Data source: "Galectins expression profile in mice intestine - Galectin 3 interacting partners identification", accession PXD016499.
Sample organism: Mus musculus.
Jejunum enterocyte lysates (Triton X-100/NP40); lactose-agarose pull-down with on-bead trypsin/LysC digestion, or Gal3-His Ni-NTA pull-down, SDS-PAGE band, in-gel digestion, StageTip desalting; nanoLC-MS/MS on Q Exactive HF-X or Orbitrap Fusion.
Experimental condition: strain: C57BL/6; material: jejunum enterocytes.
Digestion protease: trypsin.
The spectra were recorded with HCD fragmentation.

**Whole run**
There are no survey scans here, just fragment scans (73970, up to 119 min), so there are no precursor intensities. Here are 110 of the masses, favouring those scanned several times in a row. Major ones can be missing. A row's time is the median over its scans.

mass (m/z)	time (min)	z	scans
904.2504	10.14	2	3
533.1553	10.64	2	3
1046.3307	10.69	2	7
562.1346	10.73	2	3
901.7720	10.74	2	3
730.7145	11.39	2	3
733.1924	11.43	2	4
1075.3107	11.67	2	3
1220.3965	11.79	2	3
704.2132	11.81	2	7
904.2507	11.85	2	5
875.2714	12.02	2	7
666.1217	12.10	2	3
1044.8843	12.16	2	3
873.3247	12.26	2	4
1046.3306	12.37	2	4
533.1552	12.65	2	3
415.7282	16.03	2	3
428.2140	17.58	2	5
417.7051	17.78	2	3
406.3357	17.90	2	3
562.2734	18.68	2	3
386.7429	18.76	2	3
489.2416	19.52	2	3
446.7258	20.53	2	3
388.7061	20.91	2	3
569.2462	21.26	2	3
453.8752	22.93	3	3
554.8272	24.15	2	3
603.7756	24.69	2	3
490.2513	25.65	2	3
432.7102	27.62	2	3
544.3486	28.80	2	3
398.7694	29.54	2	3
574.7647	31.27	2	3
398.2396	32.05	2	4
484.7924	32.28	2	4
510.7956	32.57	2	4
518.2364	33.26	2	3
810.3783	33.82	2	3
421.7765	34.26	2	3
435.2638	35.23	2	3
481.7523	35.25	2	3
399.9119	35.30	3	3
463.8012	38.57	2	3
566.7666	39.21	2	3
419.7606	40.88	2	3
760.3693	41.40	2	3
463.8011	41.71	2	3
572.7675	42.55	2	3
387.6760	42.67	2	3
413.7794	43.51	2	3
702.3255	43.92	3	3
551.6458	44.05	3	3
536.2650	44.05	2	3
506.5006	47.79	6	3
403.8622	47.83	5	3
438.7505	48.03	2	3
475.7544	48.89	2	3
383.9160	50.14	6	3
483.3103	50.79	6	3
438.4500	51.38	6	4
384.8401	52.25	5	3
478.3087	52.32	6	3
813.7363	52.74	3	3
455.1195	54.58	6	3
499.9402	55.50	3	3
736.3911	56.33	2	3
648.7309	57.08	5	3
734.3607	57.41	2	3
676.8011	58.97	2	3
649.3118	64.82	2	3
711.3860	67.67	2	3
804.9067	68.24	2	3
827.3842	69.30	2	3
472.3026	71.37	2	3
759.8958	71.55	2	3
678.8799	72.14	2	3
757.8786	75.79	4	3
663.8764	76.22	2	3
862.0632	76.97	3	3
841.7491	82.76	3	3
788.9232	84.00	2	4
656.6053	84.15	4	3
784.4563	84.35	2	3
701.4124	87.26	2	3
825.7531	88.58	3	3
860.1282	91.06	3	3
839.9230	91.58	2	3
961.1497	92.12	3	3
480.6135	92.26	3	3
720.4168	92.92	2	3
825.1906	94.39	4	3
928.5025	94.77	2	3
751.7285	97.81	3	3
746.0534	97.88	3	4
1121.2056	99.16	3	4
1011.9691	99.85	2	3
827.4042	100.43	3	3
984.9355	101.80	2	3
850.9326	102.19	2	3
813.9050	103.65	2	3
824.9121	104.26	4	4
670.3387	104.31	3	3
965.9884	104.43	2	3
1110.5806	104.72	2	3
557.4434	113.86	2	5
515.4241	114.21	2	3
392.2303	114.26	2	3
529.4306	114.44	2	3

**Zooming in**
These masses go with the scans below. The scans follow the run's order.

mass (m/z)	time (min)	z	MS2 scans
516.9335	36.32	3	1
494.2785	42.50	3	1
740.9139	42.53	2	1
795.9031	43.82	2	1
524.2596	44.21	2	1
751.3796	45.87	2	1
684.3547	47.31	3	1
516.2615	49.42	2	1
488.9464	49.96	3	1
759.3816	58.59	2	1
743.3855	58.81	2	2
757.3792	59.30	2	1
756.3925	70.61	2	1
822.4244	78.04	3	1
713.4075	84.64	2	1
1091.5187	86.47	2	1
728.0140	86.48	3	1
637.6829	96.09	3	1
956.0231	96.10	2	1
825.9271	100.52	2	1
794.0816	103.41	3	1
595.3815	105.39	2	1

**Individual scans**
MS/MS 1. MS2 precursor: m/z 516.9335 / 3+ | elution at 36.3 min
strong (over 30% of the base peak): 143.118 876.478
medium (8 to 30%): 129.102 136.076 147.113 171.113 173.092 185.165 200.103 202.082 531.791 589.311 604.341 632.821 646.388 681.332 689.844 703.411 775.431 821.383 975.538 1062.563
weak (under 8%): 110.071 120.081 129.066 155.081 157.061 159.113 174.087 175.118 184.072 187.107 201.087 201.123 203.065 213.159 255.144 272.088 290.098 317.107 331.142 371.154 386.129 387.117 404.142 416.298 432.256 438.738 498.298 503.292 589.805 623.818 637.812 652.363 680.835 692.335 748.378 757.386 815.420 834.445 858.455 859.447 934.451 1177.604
Peak assignments: 147.113 (y1), 416.298 (y3), 646.388 (y5), 775.431 (y6), 876.478 (y7), 438.738 (y7++), 975.538 (y8), 531.791 (y9++), 1177.604 (y10), 589.311 (y10++), 632.821 (y11++), 689.844 (y12++), 171.113 (b2), 129.102 (y1-H2O), 859.447 (y7-NH3), 623.818 (y11-H2O++), 680.835 (y12-H2O++), 681.332 (y12-NH3++), 143.118 (a2), 159.113 (int(SV-CO)), 174.087 (int(NS-CO)), 184.072 (int(NS-H2O)), 187.107 (int(SV)), 201.123 (int(VT)), 202.082 (int(NS)), 203.065 (int(SD)), 272.088 (int(SDS-H2O)), 290.098 (int(SDS)), 317.107 (int(NSD)), 404.142 (int(NSDS))
Top hit: GLNSDSVTEETLRK
ID confidence: 0.99

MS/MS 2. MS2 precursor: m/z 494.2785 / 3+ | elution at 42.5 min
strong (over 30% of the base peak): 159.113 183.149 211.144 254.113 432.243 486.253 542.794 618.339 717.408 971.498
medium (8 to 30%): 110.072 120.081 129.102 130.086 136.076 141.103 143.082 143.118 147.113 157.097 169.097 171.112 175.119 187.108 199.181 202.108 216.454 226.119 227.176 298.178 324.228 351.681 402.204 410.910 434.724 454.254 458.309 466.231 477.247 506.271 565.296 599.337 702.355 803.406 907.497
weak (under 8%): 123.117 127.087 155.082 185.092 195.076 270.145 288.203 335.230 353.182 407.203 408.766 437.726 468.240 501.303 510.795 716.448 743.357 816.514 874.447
Peak assignments: 147.113 (y1), 466.231 (y4), 565.296 (y5), 702.355 (y6), 351.681 (y6++), 803.406 (y7), 402.204 (y7++), 874.447 (y8), 437.726 (y8++), 971.498 (y9), 486.253 (y9++), 542.794 (y10++), 599.337 (y11++), 432.243 (y12+++), 187.108 (b2), 129.102 (y1-H2O), 130.086 (y1-NH3), 501.303 (y5-CH4SO), 907.497 (y9-CH4SO), 454.254 (y9-CH4SO++), 477.247 (y9-H2O++), 510.795 (y10-CH4SO++), 169.097 (b2-H2O), 159.113 (a2), 270.145 (int(PAT)), 298.178 (int(SPL)), 324.228 (int(PLL)), 407.203 (int(PATH)), 506.271 (int(PATHV)), 110.072 (immonium H)
Top hit: VSPLLPATHVTM[+15.9949]AK
ID confidence: 0.99

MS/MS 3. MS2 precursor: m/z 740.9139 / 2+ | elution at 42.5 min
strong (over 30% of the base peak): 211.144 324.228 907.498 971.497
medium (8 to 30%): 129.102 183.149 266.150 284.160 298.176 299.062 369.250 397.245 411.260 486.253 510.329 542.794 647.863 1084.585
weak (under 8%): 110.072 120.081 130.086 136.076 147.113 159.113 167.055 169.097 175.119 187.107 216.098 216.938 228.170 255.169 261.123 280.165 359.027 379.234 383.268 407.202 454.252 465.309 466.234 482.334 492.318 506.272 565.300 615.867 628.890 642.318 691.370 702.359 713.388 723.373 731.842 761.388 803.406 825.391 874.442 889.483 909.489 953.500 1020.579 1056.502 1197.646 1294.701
Same neutral mass as scan 2, in a different charge state and at about the same time. Shared peaks include that scan's y4, y5, y6, y7, y8, y9, y9++ and y10++.
Peak assignments: 147.113 (y1), 466.234 (y4), 565.300 (y5), 702.359 (y6), 803.406 (y7), 874.442 (y8), 971.497 (y9), 486.253 (y9++), 1084.585 (y10), 542.794 (y10++), 647.863 (y12++), 691.370 (y13++), 187.107 (b2), 284.160 (b3), 397.245 (b4), 510.329 (b5), 129.102 (y1-H2O), 130.086 (y1-NH3), 907.498 (y9-CH4SO), 454.252 (y9-CH4SO++), 1020.579 (y10-CH4SO), 615.867 (y12-CH4SO++), 169.097 (b2-H2O), 266.150 (b3-H2O), 379.234 (b4-H2O), 492.318 (b5-H2O), 159.113 (a2), 369.250 (a4), 482.334 (a5), 183.149 (int(PL-CO)), 211.144 (int(PL)), 280.165 (int(SPL-H2O)), 298.176 (int(SPL)), 324.228 (int(PLL)), 407.202 (int(PATH)), 411.260 (int(SPLL)), 506.272 (int(PATHV)), 110.072 (immonium H)
Top hit: VSPLLPATHVTM[+15.9949]AK
ID confidence: 0.99

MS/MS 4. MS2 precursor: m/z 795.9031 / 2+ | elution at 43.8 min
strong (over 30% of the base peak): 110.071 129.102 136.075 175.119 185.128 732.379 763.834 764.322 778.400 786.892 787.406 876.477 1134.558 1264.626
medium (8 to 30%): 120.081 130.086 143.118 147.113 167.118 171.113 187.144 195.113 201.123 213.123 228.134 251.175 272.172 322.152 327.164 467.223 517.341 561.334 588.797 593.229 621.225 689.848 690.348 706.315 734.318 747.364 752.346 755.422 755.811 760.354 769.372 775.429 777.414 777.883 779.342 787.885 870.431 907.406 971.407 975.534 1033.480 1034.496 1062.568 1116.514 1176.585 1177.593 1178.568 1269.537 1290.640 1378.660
Against scan 1, this peptide measures about 42.01 Da heavier. The peaks in common include scan 1's y1, y6, y7, y8, y10 and y12++. Moved by the same mass: scan 1's b2 to 213.123.
Peak assignments: 147.113 (y1), 517.341 (y4), 775.429 (y6), 876.477 (y7), 975.534 (y8), 1062.568 (y9), 1177.593 (y10), 1264.626 (y11), 1378.660 (y12), 689.848 (y12++), 213.123 (b2), 327.164 (b3), 129.102 (y1-H2O), 130.086 (y1-NH3), 195.113 (b2-H2O), 185.128 (a2), 786.892 (p-H2O++), 690.348 (y12++ isotope)
Top hit: [+42.0106]-GLNSDSVTEETLRK
ID confidence: 0.75

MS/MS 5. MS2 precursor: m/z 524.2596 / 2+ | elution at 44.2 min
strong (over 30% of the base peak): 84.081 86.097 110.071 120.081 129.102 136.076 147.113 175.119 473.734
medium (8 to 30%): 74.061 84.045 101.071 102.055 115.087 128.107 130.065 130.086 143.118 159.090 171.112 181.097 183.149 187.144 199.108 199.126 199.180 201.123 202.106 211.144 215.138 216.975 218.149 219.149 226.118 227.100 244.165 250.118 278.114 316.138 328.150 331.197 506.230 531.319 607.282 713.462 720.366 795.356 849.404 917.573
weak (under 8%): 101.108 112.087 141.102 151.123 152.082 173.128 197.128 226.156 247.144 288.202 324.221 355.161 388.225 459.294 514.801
Peak assignments: 175.119 (y1), 506.230 (y3), 607.282 (y4), 720.366 (y5), 849.404 (y6), 473.734 (y7++), 199.108 (b2), 328.150 (b3), 181.097 (b2-H2O), 74.061 (a1), 171.112 (a2), 84.045 (immonium E-H2O), 86.097 (immonium L/I), 102.055 (immonium E), 112.087 (immonium R-NH3), 159.090 (immonium W)
Top hit: TPELTW[+15.9949]ER
ID confidence: 0.75

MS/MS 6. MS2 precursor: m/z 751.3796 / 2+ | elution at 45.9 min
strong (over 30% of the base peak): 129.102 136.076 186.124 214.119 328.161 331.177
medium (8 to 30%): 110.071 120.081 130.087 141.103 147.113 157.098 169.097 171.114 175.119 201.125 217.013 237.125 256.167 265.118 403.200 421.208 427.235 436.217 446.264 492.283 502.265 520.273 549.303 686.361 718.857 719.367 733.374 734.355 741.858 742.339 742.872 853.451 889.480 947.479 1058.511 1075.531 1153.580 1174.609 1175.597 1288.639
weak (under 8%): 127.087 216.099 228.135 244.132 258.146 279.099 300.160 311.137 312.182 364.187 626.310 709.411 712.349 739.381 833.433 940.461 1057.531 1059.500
Peak assignments: 147.113 (y1), 436.217 (y3), 549.303 (y4), 686.361 (y5), 833.433 (y6), 947.479 (y7), 1075.531 (y8), 1174.609 (y9), 1288.639 (y10), 214.119 (b2), 328.161 (b3), 427.235 (b4), 1153.580 (b10), 129.102 (y1-H2O), 130.087 (y1-NH3), 331.177 (y2-H2O), 1057.531 (y8-H2O), 1058.511 (y8-NH3), 311.137 (b3-NH3), 186.124 (a2), 742.872 (p-NH3++), 201.125 (int(IS)), 228.135 (int(VQ)), 403.200 (int(ISW[+15.9949])), 110.071 (immonium H), 120.081 (immonium F)
Top hit: NVNVQNFHISW[+15.9949]K
ID confidence: 0.90

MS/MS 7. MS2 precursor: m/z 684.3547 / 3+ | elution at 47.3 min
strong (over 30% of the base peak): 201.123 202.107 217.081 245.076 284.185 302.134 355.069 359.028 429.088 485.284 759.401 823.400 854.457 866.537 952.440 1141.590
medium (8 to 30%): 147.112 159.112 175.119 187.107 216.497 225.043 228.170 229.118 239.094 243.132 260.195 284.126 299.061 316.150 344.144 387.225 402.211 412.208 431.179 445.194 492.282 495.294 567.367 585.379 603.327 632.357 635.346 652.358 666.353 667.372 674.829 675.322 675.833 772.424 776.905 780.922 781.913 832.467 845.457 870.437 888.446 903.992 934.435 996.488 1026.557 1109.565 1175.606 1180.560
Peak assignments: 147.112 (y1), 495.294 (y4), 632.357 (y5), 832.467 (y7), 1175.606 (y10), 652.358 (y11++), 780.922 (y14++), 854.457 (y15++), 903.992 (y16++), 245.076 (b2), 344.144 (b3), 845.457 (y15-H2O++), 217.081 (a2), 316.150 (a3), 431.179 (int(EDVS))
Top hit: DEVFGTVKEDVSLHGYKK
ID confidence: 0.99
Likely co-fragmented peptide: VSDIEPSM[+15.9949]PFTK (2+), giving 187.107 (b2), 302.134 (b3), 492.282 (y4), 823.400 (y7), 952.440 (y8), 1180.560 (y10)

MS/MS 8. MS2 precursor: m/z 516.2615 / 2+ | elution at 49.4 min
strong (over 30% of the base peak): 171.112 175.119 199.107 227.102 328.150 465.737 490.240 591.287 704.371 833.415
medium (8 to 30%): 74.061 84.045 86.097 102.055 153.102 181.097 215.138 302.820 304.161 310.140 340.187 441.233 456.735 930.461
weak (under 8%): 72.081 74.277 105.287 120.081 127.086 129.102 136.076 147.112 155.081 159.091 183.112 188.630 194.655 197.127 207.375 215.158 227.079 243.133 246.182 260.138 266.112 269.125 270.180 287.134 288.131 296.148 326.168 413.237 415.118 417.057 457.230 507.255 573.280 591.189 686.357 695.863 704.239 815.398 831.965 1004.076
Peak assignments: 175.119 (y1), 304.161 (y2), 490.240 (y3), 591.287 (y4), 296.148 (y4++), 704.371 (y5), 833.415 (y6), 930.461 (y7), 465.737 (y7++), 199.107 (b2), 328.150 (b3), 441.233 (b4), 287.134 (y2-NH3), 573.280 (y4-H2O), 686.357 (y5-H2O), 815.398 (y6-H2O), 456.735 (y7-H2O++), 181.097 (b2-H2O), 310.140 (b3-H2O), 74.061 (a1), 171.112 (a2), 413.237 (a4), 507.255 (p-H2O++), 197.127 (int(LT-H2O)), 215.138 (int(LT)), 227.102 (int(PE)), 243.133 (int(EL)), 340.187 (int(PEL)), 84.045 (immonium E-H2O), 86.097 (immonium L/I), 102.055 (immonium E), 159.091 (immonium W)
Top hit: TPELTWER
ID confidence: 0.99

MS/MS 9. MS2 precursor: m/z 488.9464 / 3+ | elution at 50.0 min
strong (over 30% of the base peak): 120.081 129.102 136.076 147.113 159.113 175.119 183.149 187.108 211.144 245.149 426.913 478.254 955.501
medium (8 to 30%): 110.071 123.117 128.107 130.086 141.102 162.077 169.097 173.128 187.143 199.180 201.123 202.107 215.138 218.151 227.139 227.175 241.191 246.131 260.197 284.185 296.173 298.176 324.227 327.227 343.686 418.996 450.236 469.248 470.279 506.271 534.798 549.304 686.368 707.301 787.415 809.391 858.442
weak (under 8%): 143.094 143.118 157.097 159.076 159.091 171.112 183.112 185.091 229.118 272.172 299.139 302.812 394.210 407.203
Compared with scan 3, the neutral mass is about 16.00 Da lighter. Recurring here: that scan's b2 and y1. Moved by the same mass: scan 3's y4 to 450.236, y5 to 549.304, y6 to 686.368, y7 to 787.415, y8 to 858.442.
Peak assignments: 147.113 (y1), 218.151 (y2), 450.236 (y4), 549.304 (y5), 686.368 (y6), 343.686 (y6++), 787.415 (y7), 394.210 (y7++), 858.442 (y8), 955.501 (y9), 478.254 (y9++), 534.798 (y10++), 426.913 (y12+++), 187.108 (b2), 129.102 (y1-H2O), 130.086 (y1-NH3), 201.123 (y2-NH3), 469.248 (y9-H2O++), 169.097 (b2-H2O), 159.113 (a2), 298.176 (int(SPL)), 324.227 (int(PLL)), 407.203 (int(PATH)), 506.271 (int(PATHV)), 110.071 (immonium H)
Top hit: VSPLLPATHVTMAK
ID confidence: 0.99

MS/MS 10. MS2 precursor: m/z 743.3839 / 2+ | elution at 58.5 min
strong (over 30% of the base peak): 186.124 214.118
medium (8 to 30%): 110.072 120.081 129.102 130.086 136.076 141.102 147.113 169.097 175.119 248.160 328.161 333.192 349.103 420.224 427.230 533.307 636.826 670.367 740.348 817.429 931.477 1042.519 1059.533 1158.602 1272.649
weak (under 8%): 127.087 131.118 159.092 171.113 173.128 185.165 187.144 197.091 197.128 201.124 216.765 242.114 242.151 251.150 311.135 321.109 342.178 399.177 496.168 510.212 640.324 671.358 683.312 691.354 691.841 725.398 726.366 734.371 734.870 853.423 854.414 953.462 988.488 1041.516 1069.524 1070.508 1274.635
Compared with scan 6, the neutral mass is about 15.99 Da lighter. Shared peaks include that scan's b2, b3, b4 and y1. Moved by the same mass: that scan's y3 to 420.224, y4 to 533.307, y5 to 670.367, y6 to 817.429, y7 to 931.477.
Peak assignments: 147.113 (y1), 333.192 (y2), 420.224 (y3), 533.307 (y4), 670.367 (y5), 817.429 (y6), 931.477 (y7), 1059.533 (y8), 1158.602 (y9), 1272.649 (y10), 636.826 (y10++), 214.118 (b2), 328.161 (b3), 427.230 (b4), 953.462 (b8), 129.102 (y1-H2O), 130.086 (y1-NH3), 1042.519 (y8-NH3), 197.091 (b2-NH3), 311.135 (b3-NH3), 186.124 (a2), 734.371 (p-H2O++), 734.870 (p-NH3++), 173.128 (int(IS-CO)), 201.124 (int(IS)), 251.150 (int(HI)), 342.178 (int(NVQ)), 399.177 (int(NFH)), 110.072 (immonium H), 120.081 (immonium F), 159.092 (immonium W)
Top hit: NVNVQNFHISWK
ID confidence: 0.99

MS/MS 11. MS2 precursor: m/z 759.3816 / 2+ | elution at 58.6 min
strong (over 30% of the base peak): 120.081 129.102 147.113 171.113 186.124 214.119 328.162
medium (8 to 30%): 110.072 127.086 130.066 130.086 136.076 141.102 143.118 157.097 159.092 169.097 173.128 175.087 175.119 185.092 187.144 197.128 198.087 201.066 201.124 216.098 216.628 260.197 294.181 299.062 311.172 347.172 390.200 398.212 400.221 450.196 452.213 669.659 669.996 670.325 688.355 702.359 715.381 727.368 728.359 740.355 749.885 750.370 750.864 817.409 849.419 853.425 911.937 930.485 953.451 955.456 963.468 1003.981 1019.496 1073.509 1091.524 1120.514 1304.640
Relative to scan 10, this peptide measures about 32.00 Da heavier. Recurring here: scan 10's b2, b3, b8 and y1. Moved by the same mass: scan 10's y3 to 452.213, y5 to 702.359, y6 to 849.419, y7 to 963.468, y8 to 1091.524.
Peak assignments: 147.113 (y1), 452.213 (y3), 702.359 (y5), 849.419 (y6), 963.468 (y7), 1091.524 (y8), 1304.640 (y10), 214.119 (b2), 328.162 (b3), 953.451 (b8), 129.102 (y1-H2O), 130.086 (y1-NH3), 347.172 (y2-H2O), 1073.509 (y8-H2O), 186.124 (a2), 750.370 (p-H2O++), 750.864 (p-NH3++), 110.072 (immonium H), 120.081 (immonium F), 159.092 (immonium W)
Top hit: NVNVQNFHISW[+31.9898]K
ID confidence: 0.90

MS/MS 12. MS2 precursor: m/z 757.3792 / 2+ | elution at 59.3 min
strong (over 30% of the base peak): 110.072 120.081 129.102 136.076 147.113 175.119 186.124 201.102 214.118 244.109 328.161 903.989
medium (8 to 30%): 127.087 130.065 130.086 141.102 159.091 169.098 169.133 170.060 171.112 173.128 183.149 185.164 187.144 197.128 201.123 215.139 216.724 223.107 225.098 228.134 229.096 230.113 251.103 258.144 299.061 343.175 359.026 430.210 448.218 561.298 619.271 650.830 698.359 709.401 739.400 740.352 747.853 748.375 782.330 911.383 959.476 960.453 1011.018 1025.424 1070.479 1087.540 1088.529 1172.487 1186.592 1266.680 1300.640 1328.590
Relative to scan 10, the neutral mass is about 27.99 Da heavier. The peaks in common include that scan's b2, b3 and y1. Shifted by that mass: that scan's y3 to 448.218, y4 to 561.298, y5 to 698.359, y7 to 959.476, y8 to 1087.540.
Peak assignments: 147.113 (y1), 448.218 (y3), 561.298 (y4), 698.359 (y5), 959.476 (y7), 1087.540 (y8), 1186.592 (y9), 1300.640 (y10), 650.830 (y10++), 214.118 (b2), 328.161 (b3), 129.102 (y1-H2O), 130.086 (y1-NH3), 430.210 (y3-H2O), 186.124 (a2), 748.375 (p-H2O++), 110.072 (immonium H), 120.081 (immonium F), 159.091 (immonium W)
Top hit: NVNVQNFHIS[+27.9949]WK
ID confidence: 0.75

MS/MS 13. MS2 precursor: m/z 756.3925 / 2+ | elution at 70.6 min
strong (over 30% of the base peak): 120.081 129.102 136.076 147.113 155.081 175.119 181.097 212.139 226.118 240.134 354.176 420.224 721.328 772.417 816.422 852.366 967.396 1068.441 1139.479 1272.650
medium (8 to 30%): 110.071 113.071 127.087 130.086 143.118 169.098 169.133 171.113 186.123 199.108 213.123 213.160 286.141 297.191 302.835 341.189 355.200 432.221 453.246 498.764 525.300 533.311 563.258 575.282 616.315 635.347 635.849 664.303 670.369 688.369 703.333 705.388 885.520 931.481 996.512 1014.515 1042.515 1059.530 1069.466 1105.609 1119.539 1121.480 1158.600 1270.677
Compared with scan 10, this peptide measures about 26.02 Da heavier. Recurring here: that scan's y1, y3, y4, y5, y7, y8, y9 and y10. Moved by the same mass: scan 10's b2 to 240.134, b3 to 354.176, b4 to 453.246.
Peak assignments: 147.113 (y1), 420.224 (y3), 533.311 (y4), 670.369 (y5), 931.481 (y7), 1059.530 (y8), 1158.600 (y9), 1272.650 (y10), 240.134 (b2), 354.176 (b3), 453.246 (b4), 129.102 (y1-H2O), 130.086 (y1-NH3), 1042.515 (y8-NH3), 113.071 (a1), 212.139 (a2), 110.071 (immonium H), 120.081 (immonium F)
Top hit: [+26.0157]-NVNVQNFHISWK
ID confidence: 0.85

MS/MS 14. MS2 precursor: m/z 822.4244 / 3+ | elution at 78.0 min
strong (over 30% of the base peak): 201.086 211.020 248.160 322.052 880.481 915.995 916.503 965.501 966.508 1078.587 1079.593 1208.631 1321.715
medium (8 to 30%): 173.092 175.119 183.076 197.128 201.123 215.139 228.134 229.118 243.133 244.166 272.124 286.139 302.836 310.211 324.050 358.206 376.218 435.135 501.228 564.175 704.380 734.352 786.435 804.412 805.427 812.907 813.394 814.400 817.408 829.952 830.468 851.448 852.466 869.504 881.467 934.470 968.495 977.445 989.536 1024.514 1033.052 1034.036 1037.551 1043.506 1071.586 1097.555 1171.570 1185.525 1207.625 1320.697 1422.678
Peak assignments: 248.160 (y2), 786.435 (y14++), 829.952 (y15++), 880.481 (y16++), 915.995 (y17++), 989.536 (y18++), 1033.052 (y19++), 1097.555 (y20++), 201.086 (b2), 272.124 (b3), 183.076 (b2-H2O), 173.092 (a2), 916.503 (y17++ isotope)
Top hit: EAAESFATSPLS[+27.9949]YRPVAIALDTK
ID confidence: 0.30

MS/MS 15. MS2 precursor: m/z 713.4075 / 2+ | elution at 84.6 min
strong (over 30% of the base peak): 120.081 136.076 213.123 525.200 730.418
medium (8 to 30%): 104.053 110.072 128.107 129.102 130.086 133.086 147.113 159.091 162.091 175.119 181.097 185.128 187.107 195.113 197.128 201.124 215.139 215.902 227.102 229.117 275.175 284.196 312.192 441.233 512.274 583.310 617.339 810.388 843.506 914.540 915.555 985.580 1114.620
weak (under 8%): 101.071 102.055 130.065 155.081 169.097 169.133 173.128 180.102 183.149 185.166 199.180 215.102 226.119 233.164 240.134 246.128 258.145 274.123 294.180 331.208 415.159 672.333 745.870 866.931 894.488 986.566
Peak assignments: 175.119 (y1), 617.339 (y5), 730.418 (y6), 843.506 (y7), 914.540 (y8), 985.580 (y9), 1114.620 (y10), 213.123 (b2), 312.192 (b3), 441.233 (b4), 512.274 (b5), 583.310 (b6), 195.113 (b2-H2O), 294.180 (b3-H2O), 128.107 (a1), 185.128 (a2), 284.196 (a3), 102.055 (immonium E)
Top hit: [+42.0106]-LGVEAALINTNLR
ID confidence: 0.85

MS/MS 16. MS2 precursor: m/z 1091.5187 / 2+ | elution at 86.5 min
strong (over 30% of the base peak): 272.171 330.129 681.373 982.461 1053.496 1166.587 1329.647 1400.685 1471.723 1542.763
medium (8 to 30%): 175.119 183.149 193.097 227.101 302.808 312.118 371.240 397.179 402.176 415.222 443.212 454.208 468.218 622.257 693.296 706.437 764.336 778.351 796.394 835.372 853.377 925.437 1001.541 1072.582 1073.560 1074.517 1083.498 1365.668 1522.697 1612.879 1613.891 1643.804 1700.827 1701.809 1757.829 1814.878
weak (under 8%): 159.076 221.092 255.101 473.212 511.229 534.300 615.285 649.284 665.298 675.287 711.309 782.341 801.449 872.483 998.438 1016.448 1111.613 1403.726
Peak assignments: 175.119 (y1), 272.171 (y2), 371.240 (y3), 534.300 (y4), 681.373 (y5), 796.394 (y6), 925.437 (y7), 982.461 (y8), 1053.496 (y9), 1166.587 (y10), 1329.647 (y11), 1400.685 (y12), 1471.723 (y13), 1542.763 (y14), 1643.804 (y15), 1700.827 (y16), 1757.829 (y17), 1814.878 (y18), 221.092 (b2), 711.309 (b8), 782.341 (b9), 853.377 (b10), 1016.448 (b11), 622.257 (b7-H2O), 693.296 (b8-H2O), 764.336 (b9-H2O), 835.372 (b10-H2O), 998.438 (b11-H2O), 193.097 (a2), 159.076 (int(GT))
Top hit: GYFGGGTAAAYLAGEDFYVPR
ID confidence: 0.99

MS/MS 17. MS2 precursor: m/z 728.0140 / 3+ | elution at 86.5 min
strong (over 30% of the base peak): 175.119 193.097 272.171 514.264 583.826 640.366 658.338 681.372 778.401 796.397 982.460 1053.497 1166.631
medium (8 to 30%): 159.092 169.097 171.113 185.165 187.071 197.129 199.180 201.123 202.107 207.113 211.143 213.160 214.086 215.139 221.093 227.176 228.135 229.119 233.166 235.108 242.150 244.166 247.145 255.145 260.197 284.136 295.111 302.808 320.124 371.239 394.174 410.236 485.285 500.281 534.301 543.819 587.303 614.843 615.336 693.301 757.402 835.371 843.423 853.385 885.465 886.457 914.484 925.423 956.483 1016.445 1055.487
The same neutral mass as scan 16, at another charge and at about the same time. The peaks in common include that scan's y1, y2, y3, y4, y5, y6, y8 and y9.
Peak assignments: 175.119 (y1), 272.171 (y2), 371.239 (y3), 534.301 (y4), 681.372 (y5), 796.397 (y6), 982.460 (y8), 1053.497 (y9), 221.093 (b2), 853.385 (b10), 1016.445 (b11), 255.145 (y2-NH3), 693.301 (b8-H2O), 835.371 (b10-H2O), 193.097 (a2), 242.150 (int(LAG))
Top hit: GYFGGGTAAAYLAGEDFYVPR
ID confidence: 0.99

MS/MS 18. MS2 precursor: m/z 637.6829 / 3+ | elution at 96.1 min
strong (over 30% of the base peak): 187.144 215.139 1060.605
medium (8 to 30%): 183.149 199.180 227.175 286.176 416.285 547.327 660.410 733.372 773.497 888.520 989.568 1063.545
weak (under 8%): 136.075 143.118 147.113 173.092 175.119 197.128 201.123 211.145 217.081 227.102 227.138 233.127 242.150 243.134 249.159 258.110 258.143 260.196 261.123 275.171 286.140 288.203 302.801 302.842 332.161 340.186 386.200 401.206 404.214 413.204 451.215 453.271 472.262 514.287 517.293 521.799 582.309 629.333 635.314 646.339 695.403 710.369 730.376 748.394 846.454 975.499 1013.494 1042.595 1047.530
Peak assignments: 147.113 (y1), 275.171 (y2), 404.214 (y3), 517.293 (y4), 646.339 (y5), 733.372 (y6), 846.454 (y7), 975.499 (y8), 227.175 (b2), 453.271 (b4), 582.309 (b5), 695.403 (b6), 258.143 (y2-NH3), 386.200 (y3-H2O), 199.180 (a2)
Top hit: LLEPELLQEISEIEQK
ID confidence: 0.99
Likely co-fragmented peptide: TLATDILMGVLK (2+), giving 215.139 (b2), 260.196 (y2), 286.176 (b3), 416.285 (y4), 547.327 (y5), 660.410 (y6), 773.497 (y7), 888.520 (y8), 989.568 (y9), 1060.605 (y10)

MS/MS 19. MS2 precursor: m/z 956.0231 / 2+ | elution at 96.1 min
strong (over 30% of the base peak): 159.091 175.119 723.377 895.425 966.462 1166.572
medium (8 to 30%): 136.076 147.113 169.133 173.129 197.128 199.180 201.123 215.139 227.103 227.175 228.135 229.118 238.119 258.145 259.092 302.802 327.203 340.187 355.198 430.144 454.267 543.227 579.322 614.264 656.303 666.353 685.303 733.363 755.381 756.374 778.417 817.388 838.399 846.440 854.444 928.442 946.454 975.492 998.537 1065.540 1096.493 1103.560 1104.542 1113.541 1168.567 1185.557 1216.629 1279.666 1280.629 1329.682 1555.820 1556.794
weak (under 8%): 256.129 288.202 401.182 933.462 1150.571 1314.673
The same neutral mass as scan 18, in a different charge state and at about the same time. Shared peaks include that scan's b2, y1, y6, y7 and y8.
Peak assignments: 147.113 (y1), 733.363 (y6), 846.440 (y7), 975.492 (y8), 1103.560 (y9), 1216.629 (y10), 1555.820 (y13), 778.417 (y13++), 227.175 (b2), 258.145 (y2-NH3), 199.180 (a2)
Top hit: LLEPELLQEISEIEQK
ID confidence: 0.99

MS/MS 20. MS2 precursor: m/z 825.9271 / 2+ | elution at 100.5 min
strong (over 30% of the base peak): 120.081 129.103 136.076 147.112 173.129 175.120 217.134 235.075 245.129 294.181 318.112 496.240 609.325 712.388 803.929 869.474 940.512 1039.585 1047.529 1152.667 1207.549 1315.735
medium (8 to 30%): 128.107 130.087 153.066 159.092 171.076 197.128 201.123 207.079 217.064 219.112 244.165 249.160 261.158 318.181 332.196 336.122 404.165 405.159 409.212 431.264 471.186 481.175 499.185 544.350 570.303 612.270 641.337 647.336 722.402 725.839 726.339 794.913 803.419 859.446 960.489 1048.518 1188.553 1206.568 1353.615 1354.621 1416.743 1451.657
Peak assignments: 147.112 (y1), 294.181 (y2), 409.212 (y3), 496.240 (y4), 609.325 (y5), 722.402 (y6), 869.474 (y7), 940.512 (y8), 1039.585 (y9), 1152.667 (y10), 1315.735 (y11), 235.075 (b2), 336.122 (b3), 499.185 (b4), 612.270 (b5), 129.103 (y1-H2O), 130.087 (y1-NH3), 171.076 (b2-CH4SO), 217.064 (b2-H2O), 318.112 (b3-H2O), 481.175 (b4-H2O), 647.336 (b6-CH4SO), 207.079 (a2), 173.129 (int(IS-CO)), 201.123 (int(IS)), 219.112 (int(AF)), 261.158 (int(FI)), 318.181 (int(VAF)), 332.196 (int(AFI)), 431.264 (int(LVAF)), 120.081 (immonium F), 136.076 (immonium Y)
Top hit: M[+15.9949]STYLVAFIISDFK
ID confidence: 0.99

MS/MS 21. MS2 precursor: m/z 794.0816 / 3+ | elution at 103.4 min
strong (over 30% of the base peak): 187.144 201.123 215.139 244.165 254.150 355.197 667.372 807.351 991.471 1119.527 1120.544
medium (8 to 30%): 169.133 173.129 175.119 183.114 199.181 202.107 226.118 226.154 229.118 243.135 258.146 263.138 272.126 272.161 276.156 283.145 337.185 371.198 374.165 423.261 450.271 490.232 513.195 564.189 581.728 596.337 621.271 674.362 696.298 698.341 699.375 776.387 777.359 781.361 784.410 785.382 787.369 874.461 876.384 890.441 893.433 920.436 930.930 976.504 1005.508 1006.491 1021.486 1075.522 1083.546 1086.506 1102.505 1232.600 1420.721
Peak assignments: 276.156 (y2), 777.359 (y7), 890.441 (y8), 1021.486 (y9), 1120.544 (y10), 1420.721 (y13), 874.461 (y16++), 1005.508 (y18++), 1083.546 (y20++), 215.139 (b2), 272.161 (b3), 258.146 (y2-H2O), 254.150 (b3-H2O), 187.144 (a2), 244.165 (a3), 272.126 (int(GVD))
Top hit: TLGVDFIDVATKVMIGESIDEK
ID confidence: 0.90

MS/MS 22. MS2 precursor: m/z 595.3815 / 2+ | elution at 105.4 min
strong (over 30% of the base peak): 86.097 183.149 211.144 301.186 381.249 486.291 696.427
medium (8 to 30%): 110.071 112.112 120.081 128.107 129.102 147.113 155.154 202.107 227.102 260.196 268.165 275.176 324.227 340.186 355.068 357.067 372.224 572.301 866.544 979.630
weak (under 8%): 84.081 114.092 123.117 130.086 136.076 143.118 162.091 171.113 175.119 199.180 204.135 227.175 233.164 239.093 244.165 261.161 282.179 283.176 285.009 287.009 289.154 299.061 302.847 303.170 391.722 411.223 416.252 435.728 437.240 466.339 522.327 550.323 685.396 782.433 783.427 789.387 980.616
Peak assignments: 147.113 (y1), 260.196 (y2), 486.291 (y4), 696.427 (y6), 211.144 (b2), 324.227 (b3), 381.249 (b4), 129.102 (y1-H2O), 130.086 (y1-NH3), 112.112 (a1), 183.149 (a2), 143.118 (int(LG-CO)), 171.113 (int(LG)), 227.102 (int(PE)), 268.165 (int(GIP)), 340.186 (int(LPE)), 437.240 (int(PLPE)), 550.323 (int(PLPEI)), 84.081 (immonium K-NH3), 86.097 (immonium L/I)
Top hit: [+26.0157]-IALGIPLPEIK
ID confidence: 0.90

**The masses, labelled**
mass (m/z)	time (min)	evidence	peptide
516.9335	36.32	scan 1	GLNSDSVTEETLRK
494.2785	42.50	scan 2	VSPLLPATHVTM[+15.9949]AK
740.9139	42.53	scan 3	VSPLLPATHVTM[+15.9949]AK
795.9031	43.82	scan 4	[+42.0106]-GLNSDSVTEETLRK (uncertain)
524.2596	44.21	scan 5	TPELTW[+15.9949]ER (uncertain)
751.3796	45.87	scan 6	NVNVQNFHISW[+15.9949]K
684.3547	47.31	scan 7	DEVFGTVKEDVSLHGYKK
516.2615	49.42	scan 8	TPELTWER
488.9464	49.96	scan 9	VSPLLPATHVTMAK
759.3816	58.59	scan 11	NVNVQNFHISW[+31.9898]K
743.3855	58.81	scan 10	NVNVQNFHISWK
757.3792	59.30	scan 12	NVNVQNFHIS[+27.9949]WK (uncertain)
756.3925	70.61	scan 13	[+26.0157]-NVNVQNFHISWK
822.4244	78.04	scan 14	EAAESFATSPLS[+27.9949]YRPVAIALDTK (only a guess)
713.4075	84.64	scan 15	[+42.0106]-LGVEAALINTNLR
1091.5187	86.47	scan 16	GYFGGGTAAAYLAGEDFYVPR
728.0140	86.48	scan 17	GYFGGGTAAAYLAGEDFYVPR
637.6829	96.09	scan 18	LLEPELLQEISEIEQK
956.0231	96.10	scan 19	LLEPELLQEISEIEQK
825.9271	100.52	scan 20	M[+15.9949]STYLVAFIISDFK
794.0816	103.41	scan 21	TLGVDFIDVATKVMIGESIDEK
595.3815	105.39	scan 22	[+26.0157]-IALGIPLPEIK